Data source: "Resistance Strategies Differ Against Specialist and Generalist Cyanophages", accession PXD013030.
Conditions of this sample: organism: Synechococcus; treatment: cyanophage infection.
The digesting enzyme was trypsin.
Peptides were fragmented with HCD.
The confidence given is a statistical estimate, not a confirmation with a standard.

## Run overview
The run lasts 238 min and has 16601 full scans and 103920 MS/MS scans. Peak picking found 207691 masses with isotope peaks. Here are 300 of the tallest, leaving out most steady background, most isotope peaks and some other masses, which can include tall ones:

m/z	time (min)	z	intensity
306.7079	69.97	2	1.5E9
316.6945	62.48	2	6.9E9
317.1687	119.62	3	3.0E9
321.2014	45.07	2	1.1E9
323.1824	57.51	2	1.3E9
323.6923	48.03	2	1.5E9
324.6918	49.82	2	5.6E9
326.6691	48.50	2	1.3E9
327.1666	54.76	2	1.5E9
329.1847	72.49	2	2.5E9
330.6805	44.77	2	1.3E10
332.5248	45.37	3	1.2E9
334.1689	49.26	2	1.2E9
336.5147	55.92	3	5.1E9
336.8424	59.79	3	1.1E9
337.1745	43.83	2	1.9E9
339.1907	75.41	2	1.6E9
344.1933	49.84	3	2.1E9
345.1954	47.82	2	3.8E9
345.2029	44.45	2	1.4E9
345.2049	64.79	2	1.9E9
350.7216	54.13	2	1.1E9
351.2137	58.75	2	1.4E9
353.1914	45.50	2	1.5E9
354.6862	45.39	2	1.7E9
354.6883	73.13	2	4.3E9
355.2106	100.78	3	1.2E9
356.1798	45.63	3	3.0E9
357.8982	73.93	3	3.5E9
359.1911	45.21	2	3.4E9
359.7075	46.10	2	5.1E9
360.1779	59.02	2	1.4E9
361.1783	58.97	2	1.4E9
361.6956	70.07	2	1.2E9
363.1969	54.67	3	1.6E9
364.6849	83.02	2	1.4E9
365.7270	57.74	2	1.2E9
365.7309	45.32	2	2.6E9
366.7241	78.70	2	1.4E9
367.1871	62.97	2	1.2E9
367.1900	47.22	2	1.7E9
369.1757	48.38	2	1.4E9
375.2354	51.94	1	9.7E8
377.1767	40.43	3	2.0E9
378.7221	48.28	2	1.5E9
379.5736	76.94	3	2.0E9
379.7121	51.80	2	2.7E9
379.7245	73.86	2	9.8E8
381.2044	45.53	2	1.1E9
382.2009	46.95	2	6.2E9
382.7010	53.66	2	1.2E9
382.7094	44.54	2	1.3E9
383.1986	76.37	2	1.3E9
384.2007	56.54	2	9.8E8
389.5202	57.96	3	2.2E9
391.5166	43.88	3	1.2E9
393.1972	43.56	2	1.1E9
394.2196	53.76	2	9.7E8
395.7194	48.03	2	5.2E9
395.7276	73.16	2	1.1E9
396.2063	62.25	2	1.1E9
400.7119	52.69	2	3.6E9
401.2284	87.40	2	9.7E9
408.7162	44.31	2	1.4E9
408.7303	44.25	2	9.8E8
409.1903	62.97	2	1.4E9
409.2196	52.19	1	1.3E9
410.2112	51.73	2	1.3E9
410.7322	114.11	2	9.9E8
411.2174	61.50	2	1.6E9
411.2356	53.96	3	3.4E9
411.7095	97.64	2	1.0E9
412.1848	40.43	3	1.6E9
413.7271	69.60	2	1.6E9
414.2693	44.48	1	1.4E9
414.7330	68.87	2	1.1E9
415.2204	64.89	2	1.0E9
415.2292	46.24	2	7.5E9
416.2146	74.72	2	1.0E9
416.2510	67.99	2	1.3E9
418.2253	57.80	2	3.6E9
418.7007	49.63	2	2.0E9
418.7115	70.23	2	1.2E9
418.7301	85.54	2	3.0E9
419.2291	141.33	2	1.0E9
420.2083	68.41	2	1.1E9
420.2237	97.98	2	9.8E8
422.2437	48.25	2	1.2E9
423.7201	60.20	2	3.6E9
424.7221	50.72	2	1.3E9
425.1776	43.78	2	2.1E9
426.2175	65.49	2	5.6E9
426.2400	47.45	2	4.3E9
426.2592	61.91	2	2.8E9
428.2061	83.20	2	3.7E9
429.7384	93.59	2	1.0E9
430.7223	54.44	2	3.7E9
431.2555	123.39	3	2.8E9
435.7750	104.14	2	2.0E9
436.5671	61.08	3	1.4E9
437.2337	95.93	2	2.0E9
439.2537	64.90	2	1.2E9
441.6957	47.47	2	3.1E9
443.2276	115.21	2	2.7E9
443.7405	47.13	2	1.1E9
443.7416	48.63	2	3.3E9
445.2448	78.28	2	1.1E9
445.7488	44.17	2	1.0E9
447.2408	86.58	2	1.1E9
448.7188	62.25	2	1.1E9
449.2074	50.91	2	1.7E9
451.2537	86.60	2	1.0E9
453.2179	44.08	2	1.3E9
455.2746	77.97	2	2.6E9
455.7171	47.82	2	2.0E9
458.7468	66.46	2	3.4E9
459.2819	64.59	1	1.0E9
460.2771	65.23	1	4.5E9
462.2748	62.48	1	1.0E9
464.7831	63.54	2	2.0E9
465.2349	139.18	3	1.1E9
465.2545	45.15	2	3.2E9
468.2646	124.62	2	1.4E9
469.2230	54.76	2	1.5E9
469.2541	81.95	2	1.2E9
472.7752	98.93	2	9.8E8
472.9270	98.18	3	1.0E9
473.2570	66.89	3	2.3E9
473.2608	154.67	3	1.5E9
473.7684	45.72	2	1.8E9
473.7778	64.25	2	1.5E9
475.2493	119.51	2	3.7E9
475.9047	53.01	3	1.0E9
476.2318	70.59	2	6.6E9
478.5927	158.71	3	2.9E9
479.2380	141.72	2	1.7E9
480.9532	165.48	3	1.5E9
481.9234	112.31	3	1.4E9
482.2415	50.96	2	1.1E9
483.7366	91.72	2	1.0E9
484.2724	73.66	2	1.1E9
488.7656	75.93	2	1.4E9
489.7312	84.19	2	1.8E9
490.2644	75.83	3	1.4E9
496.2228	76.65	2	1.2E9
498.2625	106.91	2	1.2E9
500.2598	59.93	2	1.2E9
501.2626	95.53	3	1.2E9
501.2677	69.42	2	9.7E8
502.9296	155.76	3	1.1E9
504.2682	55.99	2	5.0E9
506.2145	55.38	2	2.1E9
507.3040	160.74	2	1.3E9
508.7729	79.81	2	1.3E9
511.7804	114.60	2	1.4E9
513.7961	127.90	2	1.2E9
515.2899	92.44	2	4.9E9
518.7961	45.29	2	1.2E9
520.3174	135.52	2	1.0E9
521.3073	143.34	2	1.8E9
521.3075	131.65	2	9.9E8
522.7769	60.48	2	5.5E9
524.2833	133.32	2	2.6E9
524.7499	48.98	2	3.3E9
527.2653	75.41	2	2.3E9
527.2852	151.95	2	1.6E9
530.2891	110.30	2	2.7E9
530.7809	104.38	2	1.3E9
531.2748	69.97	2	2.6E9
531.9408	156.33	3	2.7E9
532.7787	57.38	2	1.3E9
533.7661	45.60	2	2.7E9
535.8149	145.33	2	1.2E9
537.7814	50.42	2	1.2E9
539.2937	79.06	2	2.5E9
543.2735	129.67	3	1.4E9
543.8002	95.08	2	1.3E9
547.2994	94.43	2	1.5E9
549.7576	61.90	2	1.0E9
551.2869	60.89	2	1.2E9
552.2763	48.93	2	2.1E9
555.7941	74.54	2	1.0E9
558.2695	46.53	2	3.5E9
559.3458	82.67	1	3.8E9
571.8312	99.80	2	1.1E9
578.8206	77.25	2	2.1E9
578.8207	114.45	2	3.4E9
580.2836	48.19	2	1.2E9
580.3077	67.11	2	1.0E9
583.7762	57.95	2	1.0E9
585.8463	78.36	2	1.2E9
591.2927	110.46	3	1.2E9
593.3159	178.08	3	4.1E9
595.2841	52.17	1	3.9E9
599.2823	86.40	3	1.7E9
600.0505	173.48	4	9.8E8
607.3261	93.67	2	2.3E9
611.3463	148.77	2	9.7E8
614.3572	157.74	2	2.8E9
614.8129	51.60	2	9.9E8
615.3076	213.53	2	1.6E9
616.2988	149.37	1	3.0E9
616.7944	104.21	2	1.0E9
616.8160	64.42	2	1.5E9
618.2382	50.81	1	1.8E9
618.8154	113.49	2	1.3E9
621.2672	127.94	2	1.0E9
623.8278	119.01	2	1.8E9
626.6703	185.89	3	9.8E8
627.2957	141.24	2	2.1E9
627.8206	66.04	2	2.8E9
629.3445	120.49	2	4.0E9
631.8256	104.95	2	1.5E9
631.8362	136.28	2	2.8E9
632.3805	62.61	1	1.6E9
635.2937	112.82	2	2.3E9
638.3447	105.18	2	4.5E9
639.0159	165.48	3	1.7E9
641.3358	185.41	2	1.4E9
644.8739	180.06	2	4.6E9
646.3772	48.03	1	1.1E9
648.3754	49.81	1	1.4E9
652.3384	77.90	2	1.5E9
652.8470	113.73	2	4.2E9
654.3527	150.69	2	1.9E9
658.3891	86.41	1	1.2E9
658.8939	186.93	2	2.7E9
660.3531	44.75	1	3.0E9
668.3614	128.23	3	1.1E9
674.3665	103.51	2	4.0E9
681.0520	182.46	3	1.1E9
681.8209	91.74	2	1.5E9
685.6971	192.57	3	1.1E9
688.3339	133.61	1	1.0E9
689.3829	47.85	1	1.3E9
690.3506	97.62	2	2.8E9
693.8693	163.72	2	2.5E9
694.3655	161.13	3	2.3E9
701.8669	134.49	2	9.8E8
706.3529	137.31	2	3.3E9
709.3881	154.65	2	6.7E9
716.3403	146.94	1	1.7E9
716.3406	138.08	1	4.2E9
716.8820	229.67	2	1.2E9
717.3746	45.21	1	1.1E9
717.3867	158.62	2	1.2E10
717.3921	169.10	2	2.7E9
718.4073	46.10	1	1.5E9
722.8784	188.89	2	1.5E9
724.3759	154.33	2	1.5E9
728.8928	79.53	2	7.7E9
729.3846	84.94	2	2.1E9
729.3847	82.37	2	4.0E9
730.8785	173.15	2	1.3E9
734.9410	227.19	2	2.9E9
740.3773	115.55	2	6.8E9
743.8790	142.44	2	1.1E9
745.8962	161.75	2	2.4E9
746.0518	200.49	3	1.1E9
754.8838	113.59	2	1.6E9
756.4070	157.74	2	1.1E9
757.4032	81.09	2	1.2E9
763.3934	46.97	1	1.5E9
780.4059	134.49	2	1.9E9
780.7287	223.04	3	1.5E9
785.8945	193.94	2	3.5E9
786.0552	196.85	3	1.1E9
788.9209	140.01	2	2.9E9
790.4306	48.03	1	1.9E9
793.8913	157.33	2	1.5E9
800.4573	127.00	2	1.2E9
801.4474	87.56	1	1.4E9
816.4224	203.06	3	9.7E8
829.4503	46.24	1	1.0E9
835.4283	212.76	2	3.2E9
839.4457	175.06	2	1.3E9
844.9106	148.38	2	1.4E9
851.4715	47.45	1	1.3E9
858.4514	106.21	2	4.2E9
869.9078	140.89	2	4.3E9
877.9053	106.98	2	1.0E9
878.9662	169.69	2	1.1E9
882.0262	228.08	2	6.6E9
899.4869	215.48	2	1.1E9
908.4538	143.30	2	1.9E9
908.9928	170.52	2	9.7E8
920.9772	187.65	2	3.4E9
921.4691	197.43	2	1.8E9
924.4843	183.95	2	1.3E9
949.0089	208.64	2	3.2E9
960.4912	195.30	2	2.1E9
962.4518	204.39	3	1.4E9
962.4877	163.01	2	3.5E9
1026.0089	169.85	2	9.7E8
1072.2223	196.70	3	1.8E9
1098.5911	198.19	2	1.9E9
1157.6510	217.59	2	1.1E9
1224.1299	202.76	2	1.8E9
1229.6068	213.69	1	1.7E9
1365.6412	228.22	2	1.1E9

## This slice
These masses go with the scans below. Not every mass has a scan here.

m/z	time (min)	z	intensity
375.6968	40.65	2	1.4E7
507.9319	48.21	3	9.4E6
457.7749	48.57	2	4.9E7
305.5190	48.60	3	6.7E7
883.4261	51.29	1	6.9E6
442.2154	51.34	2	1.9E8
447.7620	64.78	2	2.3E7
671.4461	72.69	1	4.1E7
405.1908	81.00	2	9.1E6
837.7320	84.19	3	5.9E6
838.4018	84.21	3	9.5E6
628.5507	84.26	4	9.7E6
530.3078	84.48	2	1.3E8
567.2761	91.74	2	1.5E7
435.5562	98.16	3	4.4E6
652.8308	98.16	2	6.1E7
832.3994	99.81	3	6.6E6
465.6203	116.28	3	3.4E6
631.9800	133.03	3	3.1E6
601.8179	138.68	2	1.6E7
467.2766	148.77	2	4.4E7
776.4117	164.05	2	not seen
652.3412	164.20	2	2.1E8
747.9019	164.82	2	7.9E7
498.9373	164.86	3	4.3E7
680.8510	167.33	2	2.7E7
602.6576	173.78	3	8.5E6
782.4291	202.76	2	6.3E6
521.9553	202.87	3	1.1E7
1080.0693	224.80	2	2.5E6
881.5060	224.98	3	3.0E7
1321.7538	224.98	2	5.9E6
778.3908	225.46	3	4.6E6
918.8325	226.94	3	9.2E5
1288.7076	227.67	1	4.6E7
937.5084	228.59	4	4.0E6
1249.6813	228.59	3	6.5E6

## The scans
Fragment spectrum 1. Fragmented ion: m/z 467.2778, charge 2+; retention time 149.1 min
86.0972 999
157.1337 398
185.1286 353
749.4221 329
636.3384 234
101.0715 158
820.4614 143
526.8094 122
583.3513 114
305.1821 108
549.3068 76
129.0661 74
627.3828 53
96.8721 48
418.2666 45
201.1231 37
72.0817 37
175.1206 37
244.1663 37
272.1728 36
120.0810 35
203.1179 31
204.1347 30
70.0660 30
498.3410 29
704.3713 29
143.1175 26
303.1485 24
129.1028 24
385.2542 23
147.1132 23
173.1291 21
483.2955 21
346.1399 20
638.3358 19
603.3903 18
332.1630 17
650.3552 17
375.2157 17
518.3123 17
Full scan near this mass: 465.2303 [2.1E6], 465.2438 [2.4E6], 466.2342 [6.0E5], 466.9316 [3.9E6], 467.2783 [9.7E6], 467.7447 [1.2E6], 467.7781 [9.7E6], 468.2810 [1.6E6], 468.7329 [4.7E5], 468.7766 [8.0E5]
Fragment annotation: Imm-L/I 86.10, a2 157.13, b2 185.13, y7 749.42, y6 636.34, y8 820.46, y3 305.18, y5 549.31, y4 418.27, y4-NH3²⁺ 201.12, y2 204.13, y1-H2O 129.10, y1 147.11, internal LSM 332.16, y7²⁺ 375.22
Top hit: LALSMLTGK, probability 99%

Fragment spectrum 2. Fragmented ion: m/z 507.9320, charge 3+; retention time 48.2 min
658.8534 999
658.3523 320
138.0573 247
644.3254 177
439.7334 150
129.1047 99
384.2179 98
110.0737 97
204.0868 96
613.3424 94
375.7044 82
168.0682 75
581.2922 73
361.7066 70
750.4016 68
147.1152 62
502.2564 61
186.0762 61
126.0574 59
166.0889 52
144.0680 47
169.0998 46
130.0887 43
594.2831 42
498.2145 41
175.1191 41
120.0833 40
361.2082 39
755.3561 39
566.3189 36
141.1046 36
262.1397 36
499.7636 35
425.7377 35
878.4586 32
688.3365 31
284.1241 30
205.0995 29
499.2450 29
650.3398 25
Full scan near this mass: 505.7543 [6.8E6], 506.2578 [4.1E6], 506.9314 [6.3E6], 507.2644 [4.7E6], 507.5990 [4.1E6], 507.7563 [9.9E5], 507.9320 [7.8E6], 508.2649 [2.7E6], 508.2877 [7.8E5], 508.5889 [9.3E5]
Fragment annotation: y6 644.33, b9²⁺ 439.73, Imm-H 110.07, b7 613.34, b8²⁺ 375.70, b12²⁺ 581.29, b8 750.40, y1 147.12, parent-NH3³⁺ 502.26, y1-NH3 130.09, y3 361.21, y7-NH3 755.36, y2 262.14, b9 878.46, b14²⁺ 688.34, internal PAD 284.12
Top hit: RIAAGSGHQPADVDK, probability 90%

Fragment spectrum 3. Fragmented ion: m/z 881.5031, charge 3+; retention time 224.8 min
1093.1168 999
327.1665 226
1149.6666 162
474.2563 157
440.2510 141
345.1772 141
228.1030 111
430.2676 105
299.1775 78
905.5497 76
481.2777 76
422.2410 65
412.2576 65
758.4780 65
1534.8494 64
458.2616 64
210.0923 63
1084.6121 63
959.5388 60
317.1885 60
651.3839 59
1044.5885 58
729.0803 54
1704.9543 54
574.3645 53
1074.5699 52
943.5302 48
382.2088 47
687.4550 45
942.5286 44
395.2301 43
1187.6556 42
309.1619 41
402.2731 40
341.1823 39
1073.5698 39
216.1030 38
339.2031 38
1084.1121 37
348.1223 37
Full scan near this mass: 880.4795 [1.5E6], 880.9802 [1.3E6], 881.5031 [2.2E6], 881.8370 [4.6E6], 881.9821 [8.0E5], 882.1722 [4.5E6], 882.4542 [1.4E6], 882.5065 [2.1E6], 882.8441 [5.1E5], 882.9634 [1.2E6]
Fragment annotation: y22²⁺ 1093.12, b4-H2O 327.17, y23²⁺ 1149.67, b5-H2O 440.25, b4 345.18, a5 430.27, y9 905.55, internal PGINV 481.28, y8 758.48, y15 1534.85, b5 458.26, y22-NH3²⁺ 1084.61, y19²⁺ 959.54, y21²⁺ 1044.59, y17 1704.95, internal PGIN 382.21, y4 402.27, y22-H2O²⁺ 1084.11
Top hit: GTSVLPGINVGIGKDDTLFALTAGVVK, probability 90%

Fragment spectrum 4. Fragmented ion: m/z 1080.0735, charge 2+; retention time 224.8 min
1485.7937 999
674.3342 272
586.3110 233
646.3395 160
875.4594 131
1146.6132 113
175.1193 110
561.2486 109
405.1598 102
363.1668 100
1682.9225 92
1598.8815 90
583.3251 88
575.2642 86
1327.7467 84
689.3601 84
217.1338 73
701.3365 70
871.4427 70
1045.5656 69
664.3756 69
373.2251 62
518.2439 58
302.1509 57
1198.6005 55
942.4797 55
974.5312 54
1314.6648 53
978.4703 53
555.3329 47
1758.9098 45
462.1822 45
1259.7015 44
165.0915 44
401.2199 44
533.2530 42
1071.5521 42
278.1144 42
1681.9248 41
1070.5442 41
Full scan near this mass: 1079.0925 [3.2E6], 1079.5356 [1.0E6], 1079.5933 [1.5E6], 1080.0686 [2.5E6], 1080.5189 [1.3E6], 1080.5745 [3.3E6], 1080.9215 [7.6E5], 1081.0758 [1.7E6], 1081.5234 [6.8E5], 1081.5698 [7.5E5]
Fragment annotation: y14 1485.79, b6 674.33, a6 646.34, y8 875.46, y11 1146.61, y1 175.12, b5 561.25, internal PFC(cam) 405.16, y15 1598.88, y6 689.36, y16-NH3²⁺ 871.44, y10 1045.57, a4 373.23, internal PFC(cam)I 518.24, internal GPF 302.15, y9 974.53, y16 1758.91, internal GPFC(cam) 462.18, y12 1259.70, b4 401.22, a5 533.25, parent-NH3²⁺ 1071.55
Top hit: VGPFC(cam)IPELTAVSVGQTLDR, probability 90%

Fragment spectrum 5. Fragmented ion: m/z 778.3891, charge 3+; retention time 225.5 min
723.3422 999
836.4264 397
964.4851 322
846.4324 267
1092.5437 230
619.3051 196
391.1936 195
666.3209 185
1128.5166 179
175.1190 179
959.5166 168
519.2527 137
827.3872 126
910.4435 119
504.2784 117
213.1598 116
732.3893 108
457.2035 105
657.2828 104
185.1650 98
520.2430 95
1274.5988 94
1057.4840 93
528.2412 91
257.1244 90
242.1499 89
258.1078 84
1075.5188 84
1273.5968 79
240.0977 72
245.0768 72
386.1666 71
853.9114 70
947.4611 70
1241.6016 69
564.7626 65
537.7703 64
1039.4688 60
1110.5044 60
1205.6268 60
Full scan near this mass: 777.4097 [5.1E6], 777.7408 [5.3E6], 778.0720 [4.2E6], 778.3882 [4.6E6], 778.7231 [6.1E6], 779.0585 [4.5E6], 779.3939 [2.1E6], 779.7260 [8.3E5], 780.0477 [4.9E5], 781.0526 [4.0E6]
Fragment annotation: y6 723.34, y7 836.43, y8 964.49, y9 1092.54, y3 391.19, y5 666.32, b12 1128.52, y1 175.12, y4 519.25, b9 827.39, b5 457.20, b7 657.28, b11 1057.48, b6 528.24, internal QQ 257.12, internal LQ 242.15, b3 258.11, y9-NH3 1075.52, b3-H2O 240.10, b4 386.17, y8-NH3 947.46, b13 1241.60, y9-H2O²⁺ 537.77, b11-H2O 1039.47, b12-H2O 1110.50, y10 1205.63
Top hit: AGEQAAEGLTEALQQLGFQTDR, probability 90%
Further peaks fit a co-eluting peptide: IVLGGPYNDVDEVLNLDLSER (3+, m/z 777.41): b2 213.16, y4 504.28, y5 619.31, y6 732.39, y7 846.43, y8 959.52

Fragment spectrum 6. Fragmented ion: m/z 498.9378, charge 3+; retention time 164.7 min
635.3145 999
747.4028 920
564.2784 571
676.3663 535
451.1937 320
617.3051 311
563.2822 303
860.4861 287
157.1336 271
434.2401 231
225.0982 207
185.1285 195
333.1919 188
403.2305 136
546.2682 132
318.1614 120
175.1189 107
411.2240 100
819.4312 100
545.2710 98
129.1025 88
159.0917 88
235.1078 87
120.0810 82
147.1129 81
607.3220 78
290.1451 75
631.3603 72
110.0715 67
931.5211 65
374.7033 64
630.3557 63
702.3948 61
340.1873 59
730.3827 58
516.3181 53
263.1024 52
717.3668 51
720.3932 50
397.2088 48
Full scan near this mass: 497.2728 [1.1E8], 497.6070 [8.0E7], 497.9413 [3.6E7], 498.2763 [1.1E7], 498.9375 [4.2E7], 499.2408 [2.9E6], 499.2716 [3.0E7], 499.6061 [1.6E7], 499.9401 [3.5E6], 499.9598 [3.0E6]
Fragment annotation: b6 635.31, y6 747.40, b5 564.28, y5 676.37, b4 451.19, b6-H2O 617.31, y4 563.28, y7 860.49, internal LA-CO 157.13, y3 434.24, b2 225.10, internal LA 185.13, y2 333.19, b5-H2O 546.27, b6²⁺ 318.16, internal PELA 411.22, b8 819.43, y4-H2O 545.27, y1-H2O 129.10, Imm-W 159.09, y1 147.11, a6 607.32, Imm-H 110.07, y8 931.52, b7²⁺ 374.70, internal PEL 340.19, b7-H2O 730.38
Top hit: HSPELAIALETWK, probability 99%

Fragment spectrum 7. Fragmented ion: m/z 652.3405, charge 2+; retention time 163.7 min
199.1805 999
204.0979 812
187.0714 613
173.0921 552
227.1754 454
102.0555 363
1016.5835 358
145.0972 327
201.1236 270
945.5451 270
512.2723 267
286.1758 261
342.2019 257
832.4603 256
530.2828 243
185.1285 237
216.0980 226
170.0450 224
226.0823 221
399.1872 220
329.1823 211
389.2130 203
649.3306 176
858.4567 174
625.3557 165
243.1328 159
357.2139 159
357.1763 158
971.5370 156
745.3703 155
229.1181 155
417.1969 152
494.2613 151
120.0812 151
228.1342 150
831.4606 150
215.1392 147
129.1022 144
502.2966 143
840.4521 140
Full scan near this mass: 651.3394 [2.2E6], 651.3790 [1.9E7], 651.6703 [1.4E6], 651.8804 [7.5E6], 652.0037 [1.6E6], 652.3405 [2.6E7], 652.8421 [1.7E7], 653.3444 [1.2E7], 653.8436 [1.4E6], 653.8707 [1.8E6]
Fragment annotation: a2 199.18, y2 204.10, y2-NH3 187.07, b2 227.18, Imm-E 102.06, internal ID-CO 201.12, b5-H2O 512.27, b3 342.20, b5 530.28, internal TN 216.10, internal ITN 329.18, b8 858.46, b6-H2O 625.36, internal LE 243.13, internal NLE 357.18, b9 971.54, internal ID 229.12, internal IDST 417.20, internal NL 228.13, internal TI 215.14, b8-H2O 840.45
Top hit: LIDSTITNLENA, probability 99%
Further peaks fit a co-eluting peptide: TAIAIDTILNQK (2+, m/z 650.88): b2 173.09, b3 286.18, b4 357.21, y3 389.21, y4 502.30, y7 831.46

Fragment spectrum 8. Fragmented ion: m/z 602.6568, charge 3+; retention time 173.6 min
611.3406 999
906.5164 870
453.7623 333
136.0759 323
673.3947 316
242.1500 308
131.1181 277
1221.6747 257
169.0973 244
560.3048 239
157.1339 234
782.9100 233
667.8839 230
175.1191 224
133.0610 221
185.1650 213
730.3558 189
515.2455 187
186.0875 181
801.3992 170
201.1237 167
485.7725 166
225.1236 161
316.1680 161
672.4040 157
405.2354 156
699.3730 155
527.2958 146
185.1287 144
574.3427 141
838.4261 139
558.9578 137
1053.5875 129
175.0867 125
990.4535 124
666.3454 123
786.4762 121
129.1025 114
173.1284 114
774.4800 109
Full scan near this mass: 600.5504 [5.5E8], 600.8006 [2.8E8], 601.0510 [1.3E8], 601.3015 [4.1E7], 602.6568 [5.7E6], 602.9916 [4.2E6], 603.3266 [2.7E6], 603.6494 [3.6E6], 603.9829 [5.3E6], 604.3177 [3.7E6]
Fragment annotation: y11²⁺ 611.34, y8 906.52, y8²⁺ 453.76, b2 242.15, y11 1221.67, internal PA 169.10, internal AL-CO 157.13, y14²⁺ 782.91, y12²⁺ 667.88, y1 175.12, b2-NH3 225.12, internal PAF 316.17, y6 672.40, y7²⁺ 405.24, y9²⁺ 527.30, internal AL 185.13, y15-NH3²⁺ 838.43, y9 1053.59
Top hit: LQDDLPAFPHALALER, probability 99%

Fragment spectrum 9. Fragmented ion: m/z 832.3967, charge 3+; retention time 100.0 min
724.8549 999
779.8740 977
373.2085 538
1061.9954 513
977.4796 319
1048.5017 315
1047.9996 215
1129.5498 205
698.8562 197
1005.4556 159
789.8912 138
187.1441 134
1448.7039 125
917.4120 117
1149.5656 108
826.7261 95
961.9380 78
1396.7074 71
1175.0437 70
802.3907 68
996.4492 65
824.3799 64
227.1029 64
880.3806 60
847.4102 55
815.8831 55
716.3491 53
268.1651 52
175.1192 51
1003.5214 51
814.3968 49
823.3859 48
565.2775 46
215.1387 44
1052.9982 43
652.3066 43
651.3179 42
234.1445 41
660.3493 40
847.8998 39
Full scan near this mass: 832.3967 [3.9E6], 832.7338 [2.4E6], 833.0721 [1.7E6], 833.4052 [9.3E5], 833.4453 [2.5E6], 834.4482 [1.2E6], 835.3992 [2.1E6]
Fragment annotation: y3 373.21, b19²⁺ 1062.00, b18²⁺ 1005.46, y14²⁺ 789.89, b8 917.41, parent-NH3³⁺ 826.73, b17²⁺ 961.94, b21²⁺ 1175.04, b7 802.39, b18-H2O²⁺ 996.45, y15²⁺ 847.41, b15²⁺ 815.88, b19-H2O²⁺ 1053.00
Top hit: RVQTAMDDGATRQEAYESIPEK, probability 90%

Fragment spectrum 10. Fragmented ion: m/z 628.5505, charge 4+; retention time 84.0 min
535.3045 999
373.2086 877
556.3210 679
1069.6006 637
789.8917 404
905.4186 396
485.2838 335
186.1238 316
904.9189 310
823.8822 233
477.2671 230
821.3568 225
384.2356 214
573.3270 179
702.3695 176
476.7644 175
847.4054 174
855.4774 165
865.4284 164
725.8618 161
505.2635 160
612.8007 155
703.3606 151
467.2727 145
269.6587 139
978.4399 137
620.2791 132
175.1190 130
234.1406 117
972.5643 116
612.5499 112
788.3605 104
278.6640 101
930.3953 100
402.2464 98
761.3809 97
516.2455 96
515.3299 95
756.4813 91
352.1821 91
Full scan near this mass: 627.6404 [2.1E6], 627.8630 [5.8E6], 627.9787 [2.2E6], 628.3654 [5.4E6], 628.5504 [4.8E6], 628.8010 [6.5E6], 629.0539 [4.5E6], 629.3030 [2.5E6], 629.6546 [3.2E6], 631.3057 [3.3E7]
Compared with scan 9, this peptide measures about 16.00 Da heavier. The peaks in common include scan 9's y3, y14²⁺ and y15²⁺. Moved by the same mass, divided by the ion's charge: that scan's b15²⁺ to 823.88.
Fragment annotation: y3 373.21, b5 556.32, y14²⁺ 789.89, b16²⁺ 905.42, b4 485.28, y16²⁺ 904.92, b15²⁺ 823.88, b3 384.24, y5 573.33, y6 702.37, y15²⁺ 847.41, y7 865.43, y12²⁺ 725.86, parent-CH4SO⁴⁺ iso1 612.80, b6 703.36, b4-H2O 467.27, b5-H2O²⁺ 269.66, y17²⁺ 978.44, b4-H2O²⁺ 234.14, parent-CH4SO⁴⁺ 612.55, b14²⁺ 788.36, b5²⁺ 278.66, y13²⁺ 761.38, b6²⁺ 352.18
Top hit: RVQTAM(ox)DDGATRQEAYESIPEK, probability 99%

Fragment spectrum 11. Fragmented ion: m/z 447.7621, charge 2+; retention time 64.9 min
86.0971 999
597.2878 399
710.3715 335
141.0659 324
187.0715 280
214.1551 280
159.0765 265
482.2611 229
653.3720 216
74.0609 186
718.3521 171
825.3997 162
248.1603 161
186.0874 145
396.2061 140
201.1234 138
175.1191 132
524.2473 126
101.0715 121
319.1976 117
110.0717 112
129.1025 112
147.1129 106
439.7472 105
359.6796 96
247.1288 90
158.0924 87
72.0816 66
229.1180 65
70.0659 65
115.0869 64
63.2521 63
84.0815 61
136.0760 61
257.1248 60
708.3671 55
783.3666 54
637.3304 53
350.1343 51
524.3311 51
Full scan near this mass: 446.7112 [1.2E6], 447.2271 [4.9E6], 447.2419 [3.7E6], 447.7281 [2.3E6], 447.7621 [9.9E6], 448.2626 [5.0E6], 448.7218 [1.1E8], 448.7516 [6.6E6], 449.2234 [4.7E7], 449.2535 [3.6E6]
Fragment annotation: Imm-L/I 86.10, a2 214.16, y5 653.37, y1 175.12, a1 101.07, Imm-H 110.07, y1-NH3 158.09, Imm-V 72.08, y4 524.33
Top hit: (cam)-AIEVIHR, probability 55% or anything else, probability 45%

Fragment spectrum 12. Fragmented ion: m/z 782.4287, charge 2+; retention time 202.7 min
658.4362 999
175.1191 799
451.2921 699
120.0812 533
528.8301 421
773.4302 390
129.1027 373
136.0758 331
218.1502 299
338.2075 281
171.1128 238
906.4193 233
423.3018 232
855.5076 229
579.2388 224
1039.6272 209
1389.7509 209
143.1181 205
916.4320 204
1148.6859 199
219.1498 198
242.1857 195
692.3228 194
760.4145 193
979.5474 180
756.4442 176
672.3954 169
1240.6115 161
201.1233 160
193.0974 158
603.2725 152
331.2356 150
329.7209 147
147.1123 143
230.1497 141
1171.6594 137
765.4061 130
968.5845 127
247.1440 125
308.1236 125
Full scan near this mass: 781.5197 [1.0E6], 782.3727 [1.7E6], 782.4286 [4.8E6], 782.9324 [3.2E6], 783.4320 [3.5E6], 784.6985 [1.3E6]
Fragment annotation: y5 658.44, y1 175.12, y9²⁺ 528.83, parent-H2O²⁺ 773.43, Imm-Y 136.08, b9 906.42, y7-NH3 855.51, b6 579.24, y9-NH3 1039.63, b13 1389.75, b7 692.32, y6-NH3 756.44, y12²⁺ 672.40, a2 193.10, y8-NH3 968.58, b3 308.12
Top hit: GYSAEAIVDTILRR, probability 99%

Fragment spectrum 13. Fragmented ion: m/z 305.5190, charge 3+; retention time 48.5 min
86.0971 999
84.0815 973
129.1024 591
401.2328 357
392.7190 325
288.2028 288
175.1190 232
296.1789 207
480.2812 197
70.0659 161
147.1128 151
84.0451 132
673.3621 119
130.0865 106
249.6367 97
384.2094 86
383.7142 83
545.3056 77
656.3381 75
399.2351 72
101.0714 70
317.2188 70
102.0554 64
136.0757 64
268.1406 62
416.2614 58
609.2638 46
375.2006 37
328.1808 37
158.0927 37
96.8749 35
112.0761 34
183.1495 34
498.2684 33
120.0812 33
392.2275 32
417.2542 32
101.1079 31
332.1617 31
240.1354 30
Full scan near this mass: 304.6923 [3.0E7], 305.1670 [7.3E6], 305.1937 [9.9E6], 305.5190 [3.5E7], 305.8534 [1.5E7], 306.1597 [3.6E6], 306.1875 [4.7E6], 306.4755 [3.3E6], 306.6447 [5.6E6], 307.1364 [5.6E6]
Fragment annotation: Imm-L/I 86.10, Imm-K-NH3 84.08, y6²⁺ 401.23, y6-NH3²⁺ 392.72, y2 288.20, y1 175.12, Imm-E-H2O 84.05, y5 673.36, y4 545.31, y5-NH3 656.34, y3-NH3 399.24, Imm-Q 101.07, Imm-E 102.06, y3 416.26, y5-H2O²⁺ 328.18, y1-NH3 158.09, y6-H2O²⁺ 392.23, Imm-K 101.11
Top hit: LKQEQLR, probability 99%

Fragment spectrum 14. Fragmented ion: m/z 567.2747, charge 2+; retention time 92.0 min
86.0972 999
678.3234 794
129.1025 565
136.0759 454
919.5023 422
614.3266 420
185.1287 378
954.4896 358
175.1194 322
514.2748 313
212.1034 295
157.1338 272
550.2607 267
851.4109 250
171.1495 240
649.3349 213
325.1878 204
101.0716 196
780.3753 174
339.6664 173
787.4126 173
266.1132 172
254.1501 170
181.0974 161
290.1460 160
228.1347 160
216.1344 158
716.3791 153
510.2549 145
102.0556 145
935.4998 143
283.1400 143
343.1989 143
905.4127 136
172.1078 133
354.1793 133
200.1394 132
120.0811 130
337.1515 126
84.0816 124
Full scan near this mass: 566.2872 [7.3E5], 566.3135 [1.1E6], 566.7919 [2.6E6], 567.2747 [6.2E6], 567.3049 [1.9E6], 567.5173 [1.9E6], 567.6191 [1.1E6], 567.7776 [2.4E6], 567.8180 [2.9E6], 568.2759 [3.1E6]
Fragment annotation: y1 175.12, b2 212.10, y4 550.26, y7 851.41, y5 649.33, y6 780.38, y7-CH4SO 787.41, b3-NH3 266.11, y6-CH4SO 716.38, y9²⁺ 510.25, Imm-E 102.06, b3 283.14, b4 354.18, b4-NH3 337.15
Top hit: NPAAMVEVM(ox)R, probability 99%

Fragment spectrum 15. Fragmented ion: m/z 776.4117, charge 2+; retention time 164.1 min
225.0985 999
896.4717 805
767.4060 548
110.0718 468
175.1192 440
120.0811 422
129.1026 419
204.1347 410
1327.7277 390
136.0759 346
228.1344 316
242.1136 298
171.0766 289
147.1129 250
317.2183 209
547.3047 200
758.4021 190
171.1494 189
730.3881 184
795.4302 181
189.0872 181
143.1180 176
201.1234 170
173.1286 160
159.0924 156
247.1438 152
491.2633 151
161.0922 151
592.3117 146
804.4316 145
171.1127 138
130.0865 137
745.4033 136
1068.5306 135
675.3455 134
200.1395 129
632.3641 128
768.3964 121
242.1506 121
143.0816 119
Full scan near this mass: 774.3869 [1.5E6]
Fragment annotation: none
Top hit: not identified

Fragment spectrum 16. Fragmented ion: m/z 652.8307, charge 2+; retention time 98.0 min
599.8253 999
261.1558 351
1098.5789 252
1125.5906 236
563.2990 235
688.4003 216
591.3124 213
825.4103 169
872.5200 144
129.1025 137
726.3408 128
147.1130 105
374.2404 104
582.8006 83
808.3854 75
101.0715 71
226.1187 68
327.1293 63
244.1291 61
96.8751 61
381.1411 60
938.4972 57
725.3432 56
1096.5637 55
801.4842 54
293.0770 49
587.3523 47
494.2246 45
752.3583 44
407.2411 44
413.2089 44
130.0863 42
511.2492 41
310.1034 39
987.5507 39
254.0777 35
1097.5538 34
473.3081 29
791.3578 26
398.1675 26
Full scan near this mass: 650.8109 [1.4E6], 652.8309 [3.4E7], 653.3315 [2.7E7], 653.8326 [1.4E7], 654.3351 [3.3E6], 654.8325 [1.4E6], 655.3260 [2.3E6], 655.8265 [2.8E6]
Fragment annotation: y2 261.16, y10-NH3 1098.58, y6 688.40, y8 872.52, y1-H2O 129.10, y1 147.11, y3 374.24, Imm-Q 101.07, y2-NH3 244.13, y7 801.48, y5 587.35, y1-NH3 130.09, y9 987.55, y4 473.31
Top hit: (ac)-M(ox)QDAITNVINK, probability 99%

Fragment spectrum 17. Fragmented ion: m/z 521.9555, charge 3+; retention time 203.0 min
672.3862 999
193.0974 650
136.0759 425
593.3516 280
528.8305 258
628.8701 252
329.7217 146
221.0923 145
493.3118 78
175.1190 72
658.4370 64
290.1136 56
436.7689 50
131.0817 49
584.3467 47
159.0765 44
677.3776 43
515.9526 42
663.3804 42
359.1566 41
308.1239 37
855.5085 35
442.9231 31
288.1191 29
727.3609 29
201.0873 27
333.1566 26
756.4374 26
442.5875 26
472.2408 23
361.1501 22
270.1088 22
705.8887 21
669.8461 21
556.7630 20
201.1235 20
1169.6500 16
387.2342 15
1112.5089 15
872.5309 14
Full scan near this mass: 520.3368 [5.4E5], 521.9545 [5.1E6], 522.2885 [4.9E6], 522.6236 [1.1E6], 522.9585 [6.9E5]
The same neutral mass as scan 12, in a different charge state and at about the same time. Shared peaks include that scan's b3, y1, y5, y9²⁺ and y12²⁺.
Fragment annotation: y12²⁺ 672.39, a2 193.10, Imm-Y 136.08, y10²⁺ 593.35, y9²⁺ 528.83, y11²⁺ 628.87, y5²⁺ 329.72, b2 221.09, y8²⁺ 493.31, y1 175.12, y5 658.44, b3-H2O 290.11, y7²⁺ 436.77, internal SA-CO 131.08, y10-H2O²⁺ 584.35, internal SA 159.08, parent-H2O³⁺ 515.95, y12-H2O²⁺ 663.38, internal SAEA 359.16, b3 308.12, y7-NH3 855.51, internal SAE 288.12, internal AE 201.09, y6-NH3 756.44, b4-H2O 361.15, internal SAE-H2O 270.11, y6²⁺ 387.23, y7 872.53
Top hit: GYSAEAIVDTILRR, probability 99%

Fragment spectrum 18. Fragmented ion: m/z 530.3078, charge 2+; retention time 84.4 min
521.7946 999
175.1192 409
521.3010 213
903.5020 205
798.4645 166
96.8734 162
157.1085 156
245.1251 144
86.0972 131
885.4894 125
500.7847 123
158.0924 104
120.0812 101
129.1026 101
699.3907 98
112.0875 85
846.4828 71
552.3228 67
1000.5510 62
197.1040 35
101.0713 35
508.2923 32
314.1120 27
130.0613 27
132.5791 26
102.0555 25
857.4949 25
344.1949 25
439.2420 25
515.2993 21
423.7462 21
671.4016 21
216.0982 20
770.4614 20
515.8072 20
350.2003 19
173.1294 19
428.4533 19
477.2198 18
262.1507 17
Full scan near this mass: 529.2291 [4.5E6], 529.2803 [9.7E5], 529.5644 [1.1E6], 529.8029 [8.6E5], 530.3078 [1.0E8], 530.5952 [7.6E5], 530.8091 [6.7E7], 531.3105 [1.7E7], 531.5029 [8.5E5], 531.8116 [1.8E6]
Fragment annotation: parent-NH3²⁺ 521.79, y1 175.12, parent-H2O²⁺ 521.30, y8 903.50, b7 798.46, y1-H2O 157.11, y2-NH3 245.13, Imm-L/I 86.10, b8 885.49, y1-NH3 158.09, Imm-F 120.08, b6 699.39, Imm-R-NH3 112.09, y7 846.48, b5 552.32, b2-NH3 197.10, Imm-Q 101.07, y4 508.29, a8 857.49, y3-NH3 344.19, b4 439.24, y7²⁺ 423.75, a6 671.40, a7 770.46, b6²⁺ 350.20, y2 262.15
Top hit: RGPQLFVSR, probability 99%

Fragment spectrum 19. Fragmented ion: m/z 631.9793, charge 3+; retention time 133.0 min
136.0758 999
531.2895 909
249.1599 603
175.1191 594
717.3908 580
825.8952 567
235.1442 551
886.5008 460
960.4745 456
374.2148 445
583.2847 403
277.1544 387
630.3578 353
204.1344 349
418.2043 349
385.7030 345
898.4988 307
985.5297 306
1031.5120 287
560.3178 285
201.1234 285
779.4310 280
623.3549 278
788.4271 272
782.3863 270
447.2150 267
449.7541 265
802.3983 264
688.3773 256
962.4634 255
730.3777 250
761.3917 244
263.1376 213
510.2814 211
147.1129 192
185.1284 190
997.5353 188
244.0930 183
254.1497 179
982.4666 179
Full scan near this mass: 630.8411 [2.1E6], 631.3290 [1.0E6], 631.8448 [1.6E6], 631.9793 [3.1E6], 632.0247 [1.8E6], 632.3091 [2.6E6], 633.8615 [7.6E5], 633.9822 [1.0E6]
Fragment annotation: y2 204.13, b7²⁺ 385.70, b6 623.35, y5 447.22, b5 510.28, y1 147.11, y9 982.47
Top hit: RNPAALM(ox)AASW(ox)FVAGDGK, probability 35% or anything else, probability 65%

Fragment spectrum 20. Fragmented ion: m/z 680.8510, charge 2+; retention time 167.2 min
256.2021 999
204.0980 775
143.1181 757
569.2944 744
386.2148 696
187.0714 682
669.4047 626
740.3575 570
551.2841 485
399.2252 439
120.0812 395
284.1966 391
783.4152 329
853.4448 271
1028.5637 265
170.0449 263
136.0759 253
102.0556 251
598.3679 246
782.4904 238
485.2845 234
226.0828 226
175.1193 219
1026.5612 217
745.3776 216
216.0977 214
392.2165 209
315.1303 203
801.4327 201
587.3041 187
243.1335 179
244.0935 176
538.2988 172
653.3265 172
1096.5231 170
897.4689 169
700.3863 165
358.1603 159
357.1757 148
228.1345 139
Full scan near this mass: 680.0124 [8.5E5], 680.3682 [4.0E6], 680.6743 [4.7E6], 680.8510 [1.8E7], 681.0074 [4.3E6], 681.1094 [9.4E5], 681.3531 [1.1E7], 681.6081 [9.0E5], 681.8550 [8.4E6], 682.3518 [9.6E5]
Relative to scan 7, the neutral mass is about 57.02 Da heavier. Shared peaks include scan 7's y2. Moved by the same mass: scan 7's b2 to 284.20, b3 to 399.23, b5 to 587.30, b9 to 1028.56.
Fragment annotation: a2 256.20, y2 204.10, a1 143.12, b5-H2O 569.29, y2-NH3 187.07, b3 399.23, b2 284.20, b9 1028.56, Imm-E 102.06, internal EN-H2O 226.08, internal TN 216.10, y3-H2O 315.13, b7 801.43, b5 587.30, internal LE 243.13, internal EN 244.09, b8-H2O 897.47, b6 700.39, internal NLE 357.18, internal NL 228.13
Top hit: (cam)-LIDSTITNLENA, probability 75% or anything else, probability 25%

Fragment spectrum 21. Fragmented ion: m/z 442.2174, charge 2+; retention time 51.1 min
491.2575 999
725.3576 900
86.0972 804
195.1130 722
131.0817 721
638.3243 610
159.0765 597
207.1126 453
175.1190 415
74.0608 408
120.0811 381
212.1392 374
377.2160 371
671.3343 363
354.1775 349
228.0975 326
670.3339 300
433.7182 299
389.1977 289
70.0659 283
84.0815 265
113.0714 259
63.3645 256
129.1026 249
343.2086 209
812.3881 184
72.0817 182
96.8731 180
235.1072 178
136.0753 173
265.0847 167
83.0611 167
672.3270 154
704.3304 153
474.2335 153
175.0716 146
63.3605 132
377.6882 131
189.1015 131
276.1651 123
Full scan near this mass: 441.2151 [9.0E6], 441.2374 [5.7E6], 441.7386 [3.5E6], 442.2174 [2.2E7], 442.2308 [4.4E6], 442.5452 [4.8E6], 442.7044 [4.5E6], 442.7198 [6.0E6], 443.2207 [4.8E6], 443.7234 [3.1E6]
Fragment annotation: y4 491.26, y6 725.36, a2 131.08, y5 638.32, b2 159.08, internal SF-CO 207.11, y1 175.12, Imm-T 74.06, Imm-F 120.08, y3 377.22, y6-H2O²⁺ 354.18, b3-H2O 228.10, y7 812.39, internal SF 235.11, y4-NH3 474.23, internal SS 175.07, y2 276.17
Top hit: ASSFNTTR, probability 99%

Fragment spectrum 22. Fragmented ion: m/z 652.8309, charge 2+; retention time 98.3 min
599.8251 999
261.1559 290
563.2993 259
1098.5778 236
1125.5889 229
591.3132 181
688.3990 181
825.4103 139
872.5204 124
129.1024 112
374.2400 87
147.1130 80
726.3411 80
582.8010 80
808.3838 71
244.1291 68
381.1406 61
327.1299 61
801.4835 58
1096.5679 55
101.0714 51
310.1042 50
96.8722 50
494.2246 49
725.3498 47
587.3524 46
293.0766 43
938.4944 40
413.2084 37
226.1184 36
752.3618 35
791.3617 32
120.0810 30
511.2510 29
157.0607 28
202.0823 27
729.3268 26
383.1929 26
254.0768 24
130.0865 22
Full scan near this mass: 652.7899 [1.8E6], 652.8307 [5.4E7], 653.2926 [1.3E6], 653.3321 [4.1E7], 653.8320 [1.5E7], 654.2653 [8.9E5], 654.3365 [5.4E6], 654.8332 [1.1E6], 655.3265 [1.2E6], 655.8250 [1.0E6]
Same precursor as scan 16 and at about the same time. Recurring here: scan 16's y1, y2, y3, y5, y6, y7 and y8.
Fragment annotation: y2 261.16, y10-NH3 1098.58, y6 688.40, y8 872.52, y1-H2O 129.10, y3 374.24, y1 147.11, y2-NH3 244.13, y7 801.48, Imm-Q 101.07, y5 587.35, y1-NH3 130.09
Top hit: (ac)-M(ox)QDAITNVINK, probability 99%

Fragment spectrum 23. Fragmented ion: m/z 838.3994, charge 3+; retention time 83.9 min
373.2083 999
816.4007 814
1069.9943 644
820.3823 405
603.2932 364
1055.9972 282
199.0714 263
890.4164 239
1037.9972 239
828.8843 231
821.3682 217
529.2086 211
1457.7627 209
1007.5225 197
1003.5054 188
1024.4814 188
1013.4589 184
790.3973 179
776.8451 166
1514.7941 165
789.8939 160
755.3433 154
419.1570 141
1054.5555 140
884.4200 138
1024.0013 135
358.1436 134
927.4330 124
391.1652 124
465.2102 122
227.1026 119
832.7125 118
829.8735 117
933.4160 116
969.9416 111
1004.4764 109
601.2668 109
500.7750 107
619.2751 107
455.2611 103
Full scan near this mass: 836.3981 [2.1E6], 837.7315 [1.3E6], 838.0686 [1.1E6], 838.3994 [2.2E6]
Fragment annotation: y3 373.21, parent-CH4SO³⁺ 816.40, b19²⁺ 1069.99, b18²⁺ 1013.46, y14²⁺ iso1 790.40, y14²⁺ 789.89, b8 933.42, b17²⁺ 969.94
Top hit: RVQTAM(ox)DDGATRQEAYESIPEK via the M+2 peak, probability 60% or anything else, probability 40%

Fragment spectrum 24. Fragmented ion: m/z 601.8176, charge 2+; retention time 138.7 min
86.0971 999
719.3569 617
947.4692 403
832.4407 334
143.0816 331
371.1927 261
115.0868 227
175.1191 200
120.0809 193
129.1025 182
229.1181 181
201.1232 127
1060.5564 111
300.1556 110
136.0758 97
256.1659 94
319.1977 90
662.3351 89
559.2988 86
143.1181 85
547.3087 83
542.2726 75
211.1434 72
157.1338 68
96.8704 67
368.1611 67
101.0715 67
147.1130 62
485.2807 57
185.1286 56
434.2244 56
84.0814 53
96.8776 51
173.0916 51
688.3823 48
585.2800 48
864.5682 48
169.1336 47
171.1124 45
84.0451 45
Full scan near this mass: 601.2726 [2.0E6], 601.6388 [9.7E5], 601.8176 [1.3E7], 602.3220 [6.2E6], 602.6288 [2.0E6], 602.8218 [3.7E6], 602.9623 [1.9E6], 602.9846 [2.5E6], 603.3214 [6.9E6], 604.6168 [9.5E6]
Fragment annotation: Imm-L/I 86.10, y7 719.36, y9 947.47, y8 832.44, b2 143.08, b4 371.19, a2 115.09, y1-H2O 129.10, internal LD 229.12, y2-NH3 201.12, y10 1060.56, internal ALD 300.16, b3 256.17, y3 319.20, y6 662.34, internal IG-CO 143.12, y5 547.31, internal AL-CO 157.13, y1 147.11, internal AL 185.13, y4 434.22, Imm-K-NH3 84.08, internal TA 173.09, internal IG 171.11
Top hit: AALDIGDLDTAK, probability 99%

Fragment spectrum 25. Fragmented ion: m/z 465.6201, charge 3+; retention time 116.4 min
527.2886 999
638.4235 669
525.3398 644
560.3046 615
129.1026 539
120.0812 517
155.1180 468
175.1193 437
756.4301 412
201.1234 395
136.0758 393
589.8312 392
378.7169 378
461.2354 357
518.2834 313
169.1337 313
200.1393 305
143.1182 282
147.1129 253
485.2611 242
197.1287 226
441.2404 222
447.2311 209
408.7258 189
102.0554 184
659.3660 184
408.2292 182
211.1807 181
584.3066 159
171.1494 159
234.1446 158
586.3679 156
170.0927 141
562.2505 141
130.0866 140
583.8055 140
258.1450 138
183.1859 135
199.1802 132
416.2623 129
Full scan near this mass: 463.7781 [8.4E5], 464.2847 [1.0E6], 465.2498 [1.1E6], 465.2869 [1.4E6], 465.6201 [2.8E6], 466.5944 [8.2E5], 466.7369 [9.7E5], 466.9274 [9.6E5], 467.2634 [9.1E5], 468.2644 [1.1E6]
Fragment annotation: b6 638.42, b5 525.34, y5 560.30, y1-H2O 129.10, y7 756.43, y7²⁺ 378.72, y4 461.24, y1 147.11, Imm-E 102.06, y1-NH3 130.09, y2-NH3 258.15
Top hit: KPISVLPVVGEQK via the M+1 peak, probability 99%

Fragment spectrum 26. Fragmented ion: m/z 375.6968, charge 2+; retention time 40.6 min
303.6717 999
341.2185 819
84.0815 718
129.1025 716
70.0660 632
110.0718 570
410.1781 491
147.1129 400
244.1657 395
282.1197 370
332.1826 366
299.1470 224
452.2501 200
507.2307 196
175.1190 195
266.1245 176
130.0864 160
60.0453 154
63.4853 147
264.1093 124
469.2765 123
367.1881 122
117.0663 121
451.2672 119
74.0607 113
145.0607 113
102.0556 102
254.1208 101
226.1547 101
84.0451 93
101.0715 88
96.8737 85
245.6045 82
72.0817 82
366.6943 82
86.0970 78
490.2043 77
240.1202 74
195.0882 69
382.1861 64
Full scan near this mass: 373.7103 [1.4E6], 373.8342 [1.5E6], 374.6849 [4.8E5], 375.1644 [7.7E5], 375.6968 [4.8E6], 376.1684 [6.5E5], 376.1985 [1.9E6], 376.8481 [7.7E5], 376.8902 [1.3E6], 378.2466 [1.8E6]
Fragment annotation: y5²⁺ 303.67, y3 341.22, Imm-K-NH3 84.08, y1-H2O 129.10, Imm-P 70.07, Imm-H 110.07, b4 410.18, y1 147.11, y2 244.17, b3 282.12, y6²⁺ 332.18, y4-NH3 452.25, b5 507.23, internal HQ 266.12, y1-NH3 130.09, a1 60.05, b3-H2O 264.11, y4 469.28, parent-NH3²⁺ 367.19, a2 117.07, y4-H2O 451.27, b2 145.06, b5²⁺ 254.12, y2-H2O 226.15, Imm-Q-NH3 84.05, Imm-Q 101.07, b5-NH3²⁺ 245.60, parent-H2O²⁺ 366.69, b5-NH3 490.20, internal GH 195.09, a4 382.19
Top hit: SGHQPPK, probability 99%

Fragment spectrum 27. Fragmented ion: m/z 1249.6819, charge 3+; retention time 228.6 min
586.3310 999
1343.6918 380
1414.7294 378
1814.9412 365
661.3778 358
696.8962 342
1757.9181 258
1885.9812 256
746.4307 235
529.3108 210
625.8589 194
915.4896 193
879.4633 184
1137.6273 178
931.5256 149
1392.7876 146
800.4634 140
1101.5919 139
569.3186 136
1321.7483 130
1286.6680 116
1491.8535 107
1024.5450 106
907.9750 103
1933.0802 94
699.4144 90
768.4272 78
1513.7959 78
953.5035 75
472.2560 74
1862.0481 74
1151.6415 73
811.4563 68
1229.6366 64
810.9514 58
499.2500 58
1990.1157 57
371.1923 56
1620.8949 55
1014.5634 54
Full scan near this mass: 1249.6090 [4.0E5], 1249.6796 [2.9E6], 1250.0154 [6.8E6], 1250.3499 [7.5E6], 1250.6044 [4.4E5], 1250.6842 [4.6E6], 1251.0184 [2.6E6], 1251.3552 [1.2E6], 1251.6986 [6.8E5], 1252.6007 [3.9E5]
Fragment annotation: y6 586.33, y14 1343.69, y15 1414.73, y19 1814.94, y18 1757.92, y20 1885.98, y5 529.31, y9 915.49, y18²⁺ 879.46, b12 1137.63, b15 1392.79, y8 800.46, y11 1101.59, b14 1321.75, y13 1286.67, b16 1491.85, b11 1024.55, y19²⁺ 907.98, b20 1933.08, y7 699.41, b8 768.43, y16 1513.80, b10 953.50, internal PFVAG 472.26, b19 1862.05, b21 1990.12, internal EQI 371.19, b17 1620.89, y10 1014.56
Top hit: VPTLSAAQGQALIAAVEQIAGPFVAGGQSVDTIGPSLGR, probability 98%

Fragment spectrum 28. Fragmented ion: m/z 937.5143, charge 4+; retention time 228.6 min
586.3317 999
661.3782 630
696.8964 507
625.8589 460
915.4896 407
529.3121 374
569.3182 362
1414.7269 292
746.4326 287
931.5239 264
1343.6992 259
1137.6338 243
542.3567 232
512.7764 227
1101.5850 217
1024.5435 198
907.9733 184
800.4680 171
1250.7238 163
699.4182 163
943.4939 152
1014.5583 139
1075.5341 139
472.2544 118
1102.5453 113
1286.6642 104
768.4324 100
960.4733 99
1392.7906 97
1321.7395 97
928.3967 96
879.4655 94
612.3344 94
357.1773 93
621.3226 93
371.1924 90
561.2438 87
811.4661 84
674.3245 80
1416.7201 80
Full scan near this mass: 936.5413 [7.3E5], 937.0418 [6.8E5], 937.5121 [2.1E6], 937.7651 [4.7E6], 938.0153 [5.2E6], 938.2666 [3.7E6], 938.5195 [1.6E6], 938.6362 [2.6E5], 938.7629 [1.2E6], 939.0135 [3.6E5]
The same neutral mass as scan 27, in a different charge state and at about the same time. The peaks in common include that scan's y9, y10, y11, y13, y14, y15, y18²⁺ and y19²⁺.
Fragment annotation: y6 586.33, y9 915.49, y5 529.31, b6 569.32, y15 1414.73, y14 1343.70, b12 1137.63, y11 1101.59, b11 1024.54, y19²⁺ 907.97, y8 800.47, b13 1250.72, y7 699.42, y20²⁺ 943.49, y10 1014.56, internal PFVAG 472.25, y13 1286.66, b8 768.43, b15 1392.79, b14 1321.74, y18²⁺ 879.47, internal VEQ 357.18, internal EQI 371.19
Top hit: VPTLSAAQGQALIAAVEQIAGPFVAGGQSVDTIGPSLGR, probability 90%

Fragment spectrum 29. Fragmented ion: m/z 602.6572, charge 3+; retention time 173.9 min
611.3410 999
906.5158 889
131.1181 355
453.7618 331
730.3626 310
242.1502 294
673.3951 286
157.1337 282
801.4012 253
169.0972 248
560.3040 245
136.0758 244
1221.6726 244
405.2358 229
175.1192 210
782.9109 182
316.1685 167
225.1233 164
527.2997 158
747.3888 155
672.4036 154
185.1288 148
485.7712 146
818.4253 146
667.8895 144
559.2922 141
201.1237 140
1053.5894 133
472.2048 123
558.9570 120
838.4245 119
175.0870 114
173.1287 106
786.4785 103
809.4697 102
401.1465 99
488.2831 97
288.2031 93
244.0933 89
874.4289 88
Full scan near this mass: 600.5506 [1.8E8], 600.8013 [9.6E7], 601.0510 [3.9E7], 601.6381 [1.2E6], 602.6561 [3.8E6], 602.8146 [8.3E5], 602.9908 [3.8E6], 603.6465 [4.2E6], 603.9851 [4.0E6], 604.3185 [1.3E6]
Same precursor as scan 8 and at about the same time. Shared peaks include that scan's y8, y8²⁺, y9, y9²⁺, y11, y11²⁺, y12²⁺ and y14²⁺.
Fragment annotation: y11²⁺ 611.34, y8 906.52, y8²⁺ 453.76, b2 242.15, internal AL-CO 157.13, internal PA 169.10, y11 1221.67, y7²⁺ 405.24, y1 175.12, y14²⁺ 782.91, internal PAF 316.17, b2-NH3 225.12, y9²⁺ 527.30, y6 672.40, internal AL 185.13, y12²⁺ 667.89, y9 1053.59, b4 472.20, y15-NH3²⁺ 838.42, y7 809.47, y4 488.28, internal QD 244.09
Top hit: LQDDLPAFPHALALER, probability 99%

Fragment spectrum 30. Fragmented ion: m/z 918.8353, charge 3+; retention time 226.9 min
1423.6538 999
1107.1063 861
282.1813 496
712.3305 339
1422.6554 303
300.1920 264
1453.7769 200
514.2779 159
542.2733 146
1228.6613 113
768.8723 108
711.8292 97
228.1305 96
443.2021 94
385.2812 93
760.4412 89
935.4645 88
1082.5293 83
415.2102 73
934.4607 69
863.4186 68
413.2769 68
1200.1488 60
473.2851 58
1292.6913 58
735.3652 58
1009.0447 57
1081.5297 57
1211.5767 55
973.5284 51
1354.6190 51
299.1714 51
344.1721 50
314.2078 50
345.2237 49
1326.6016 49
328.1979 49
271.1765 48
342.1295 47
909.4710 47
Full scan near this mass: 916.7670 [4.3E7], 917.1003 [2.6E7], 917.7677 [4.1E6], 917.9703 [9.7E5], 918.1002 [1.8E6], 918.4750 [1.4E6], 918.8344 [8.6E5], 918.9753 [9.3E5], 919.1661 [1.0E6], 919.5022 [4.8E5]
Fragment annotation: y22²⁺ 1107.11, y15 1453.78, a6 514.28, b6 542.27, y24²⁺ 1228.66, b3 228.13, y23²⁺ 1200.15, y4 473.29, y26²⁺ 1292.69, y20²⁺ 1009.04, y19²⁺ 973.53, b4 299.17, a4 271.18
Top hit: VAGAGWPVALLEHPGSDAAAVQALLQGR, probability 90%
Further peaks fit a co-eluting peptide: VSLLPDEFAQMMQGIR (2+, m/z 917.97): b3 300.19, y3 345.22, b4 413.28, y6 735.37, y7 863.42, y8 934.46, y9 1081.53, y12 1422.66

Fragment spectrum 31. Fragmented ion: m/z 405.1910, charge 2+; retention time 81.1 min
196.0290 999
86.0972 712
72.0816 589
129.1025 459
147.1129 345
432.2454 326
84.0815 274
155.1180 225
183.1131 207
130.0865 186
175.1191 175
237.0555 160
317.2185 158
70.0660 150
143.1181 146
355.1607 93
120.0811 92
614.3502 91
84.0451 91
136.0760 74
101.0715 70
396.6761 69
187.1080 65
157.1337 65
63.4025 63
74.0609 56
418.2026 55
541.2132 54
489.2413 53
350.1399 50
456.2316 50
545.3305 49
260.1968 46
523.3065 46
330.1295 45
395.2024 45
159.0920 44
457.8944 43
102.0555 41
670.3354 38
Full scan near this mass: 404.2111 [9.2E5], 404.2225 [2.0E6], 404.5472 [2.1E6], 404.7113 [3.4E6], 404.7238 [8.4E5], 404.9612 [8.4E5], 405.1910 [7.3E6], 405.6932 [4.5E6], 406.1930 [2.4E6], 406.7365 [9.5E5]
Fragment annotation: Imm-L/I 86.10, y1-H2O 129.10, y1 147.11, y4 432.25, Imm-K-NH3 84.08, y1-NH3 130.09, y3 317.22, parent-NH3²⁺ 396.68, Imm-T 74.06, a3 350.14, y2 260.20, a1 102.06
Top hit: (ac)-STM(ox)DGLK, probability 90%

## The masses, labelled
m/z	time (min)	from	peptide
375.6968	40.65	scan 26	SGHQPPK
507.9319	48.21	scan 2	RIAAGSGHQPADVDK
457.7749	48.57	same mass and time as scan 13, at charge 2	LKQEQLR
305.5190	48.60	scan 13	LKQEQLR
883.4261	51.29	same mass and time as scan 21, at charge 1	ASSFNTTR
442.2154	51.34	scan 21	ASSFNTTR
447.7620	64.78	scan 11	(cam)-AIEVIHR (uncertain)
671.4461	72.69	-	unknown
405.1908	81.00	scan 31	(ac)-STM(ox)DGLK
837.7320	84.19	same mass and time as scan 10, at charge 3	RVQTAM(ox)DDGATRQEAYESIPEK
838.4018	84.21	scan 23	RVQTAM(ox)DDGATRQEAYESIPEK via the M+2 peak (uncertain)
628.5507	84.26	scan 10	RVQTAM(ox)DDGATRQEAYESIPEK
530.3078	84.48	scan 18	RGPQLFVSR
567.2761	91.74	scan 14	NPAAMVEVM(ox)R
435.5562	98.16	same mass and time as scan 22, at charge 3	(ac)-M(ox)QDAITNVINK
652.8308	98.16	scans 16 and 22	(ac)-M(ox)QDAITNVINK
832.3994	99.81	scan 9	RVQTAMDDGATRQEAYESIPEK
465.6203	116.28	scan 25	KPISVLPVVGEQK via the M+1 peak
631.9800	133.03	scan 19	RNPAALM(ox)AASW(ox)FVAGDGK (only a guess)
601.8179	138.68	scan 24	AALDIGDLDTAK
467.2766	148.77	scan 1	LALSMLTGK
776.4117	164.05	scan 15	unknown
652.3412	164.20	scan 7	LIDSTITNLENA
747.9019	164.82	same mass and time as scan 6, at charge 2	HSPELAIALETWK
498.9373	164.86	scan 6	HSPELAIALETWK
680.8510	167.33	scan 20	(cam)-LIDSTITNLENA (uncertain)
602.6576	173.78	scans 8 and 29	LQDDLPAFPHALALER
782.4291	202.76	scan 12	GYSAEAIVDTILRR
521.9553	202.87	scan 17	GYSAEAIVDTILRR
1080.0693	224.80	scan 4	VGPFC(cam)IPELTAVSVGQTLDR
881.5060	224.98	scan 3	GTSVLPGINVGIGKDDTLFALTAGVVK
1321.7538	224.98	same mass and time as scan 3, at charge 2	GTSVLPGINVGIGKDDTLFALTAGVVK
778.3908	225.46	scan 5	AGEQAAEGLTEALQQLGFQTDR
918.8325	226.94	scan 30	VAGAGWPVALLEHPGSDAAAVQALLQGR
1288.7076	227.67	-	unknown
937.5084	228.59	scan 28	VPTLSAAQGQALIAAVEQIAGPFVAGGQSVDTIGPSLGR
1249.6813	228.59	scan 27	VPTLSAAQGQALIAAVEQIAGPFVAGGQSVDTIGPSLGR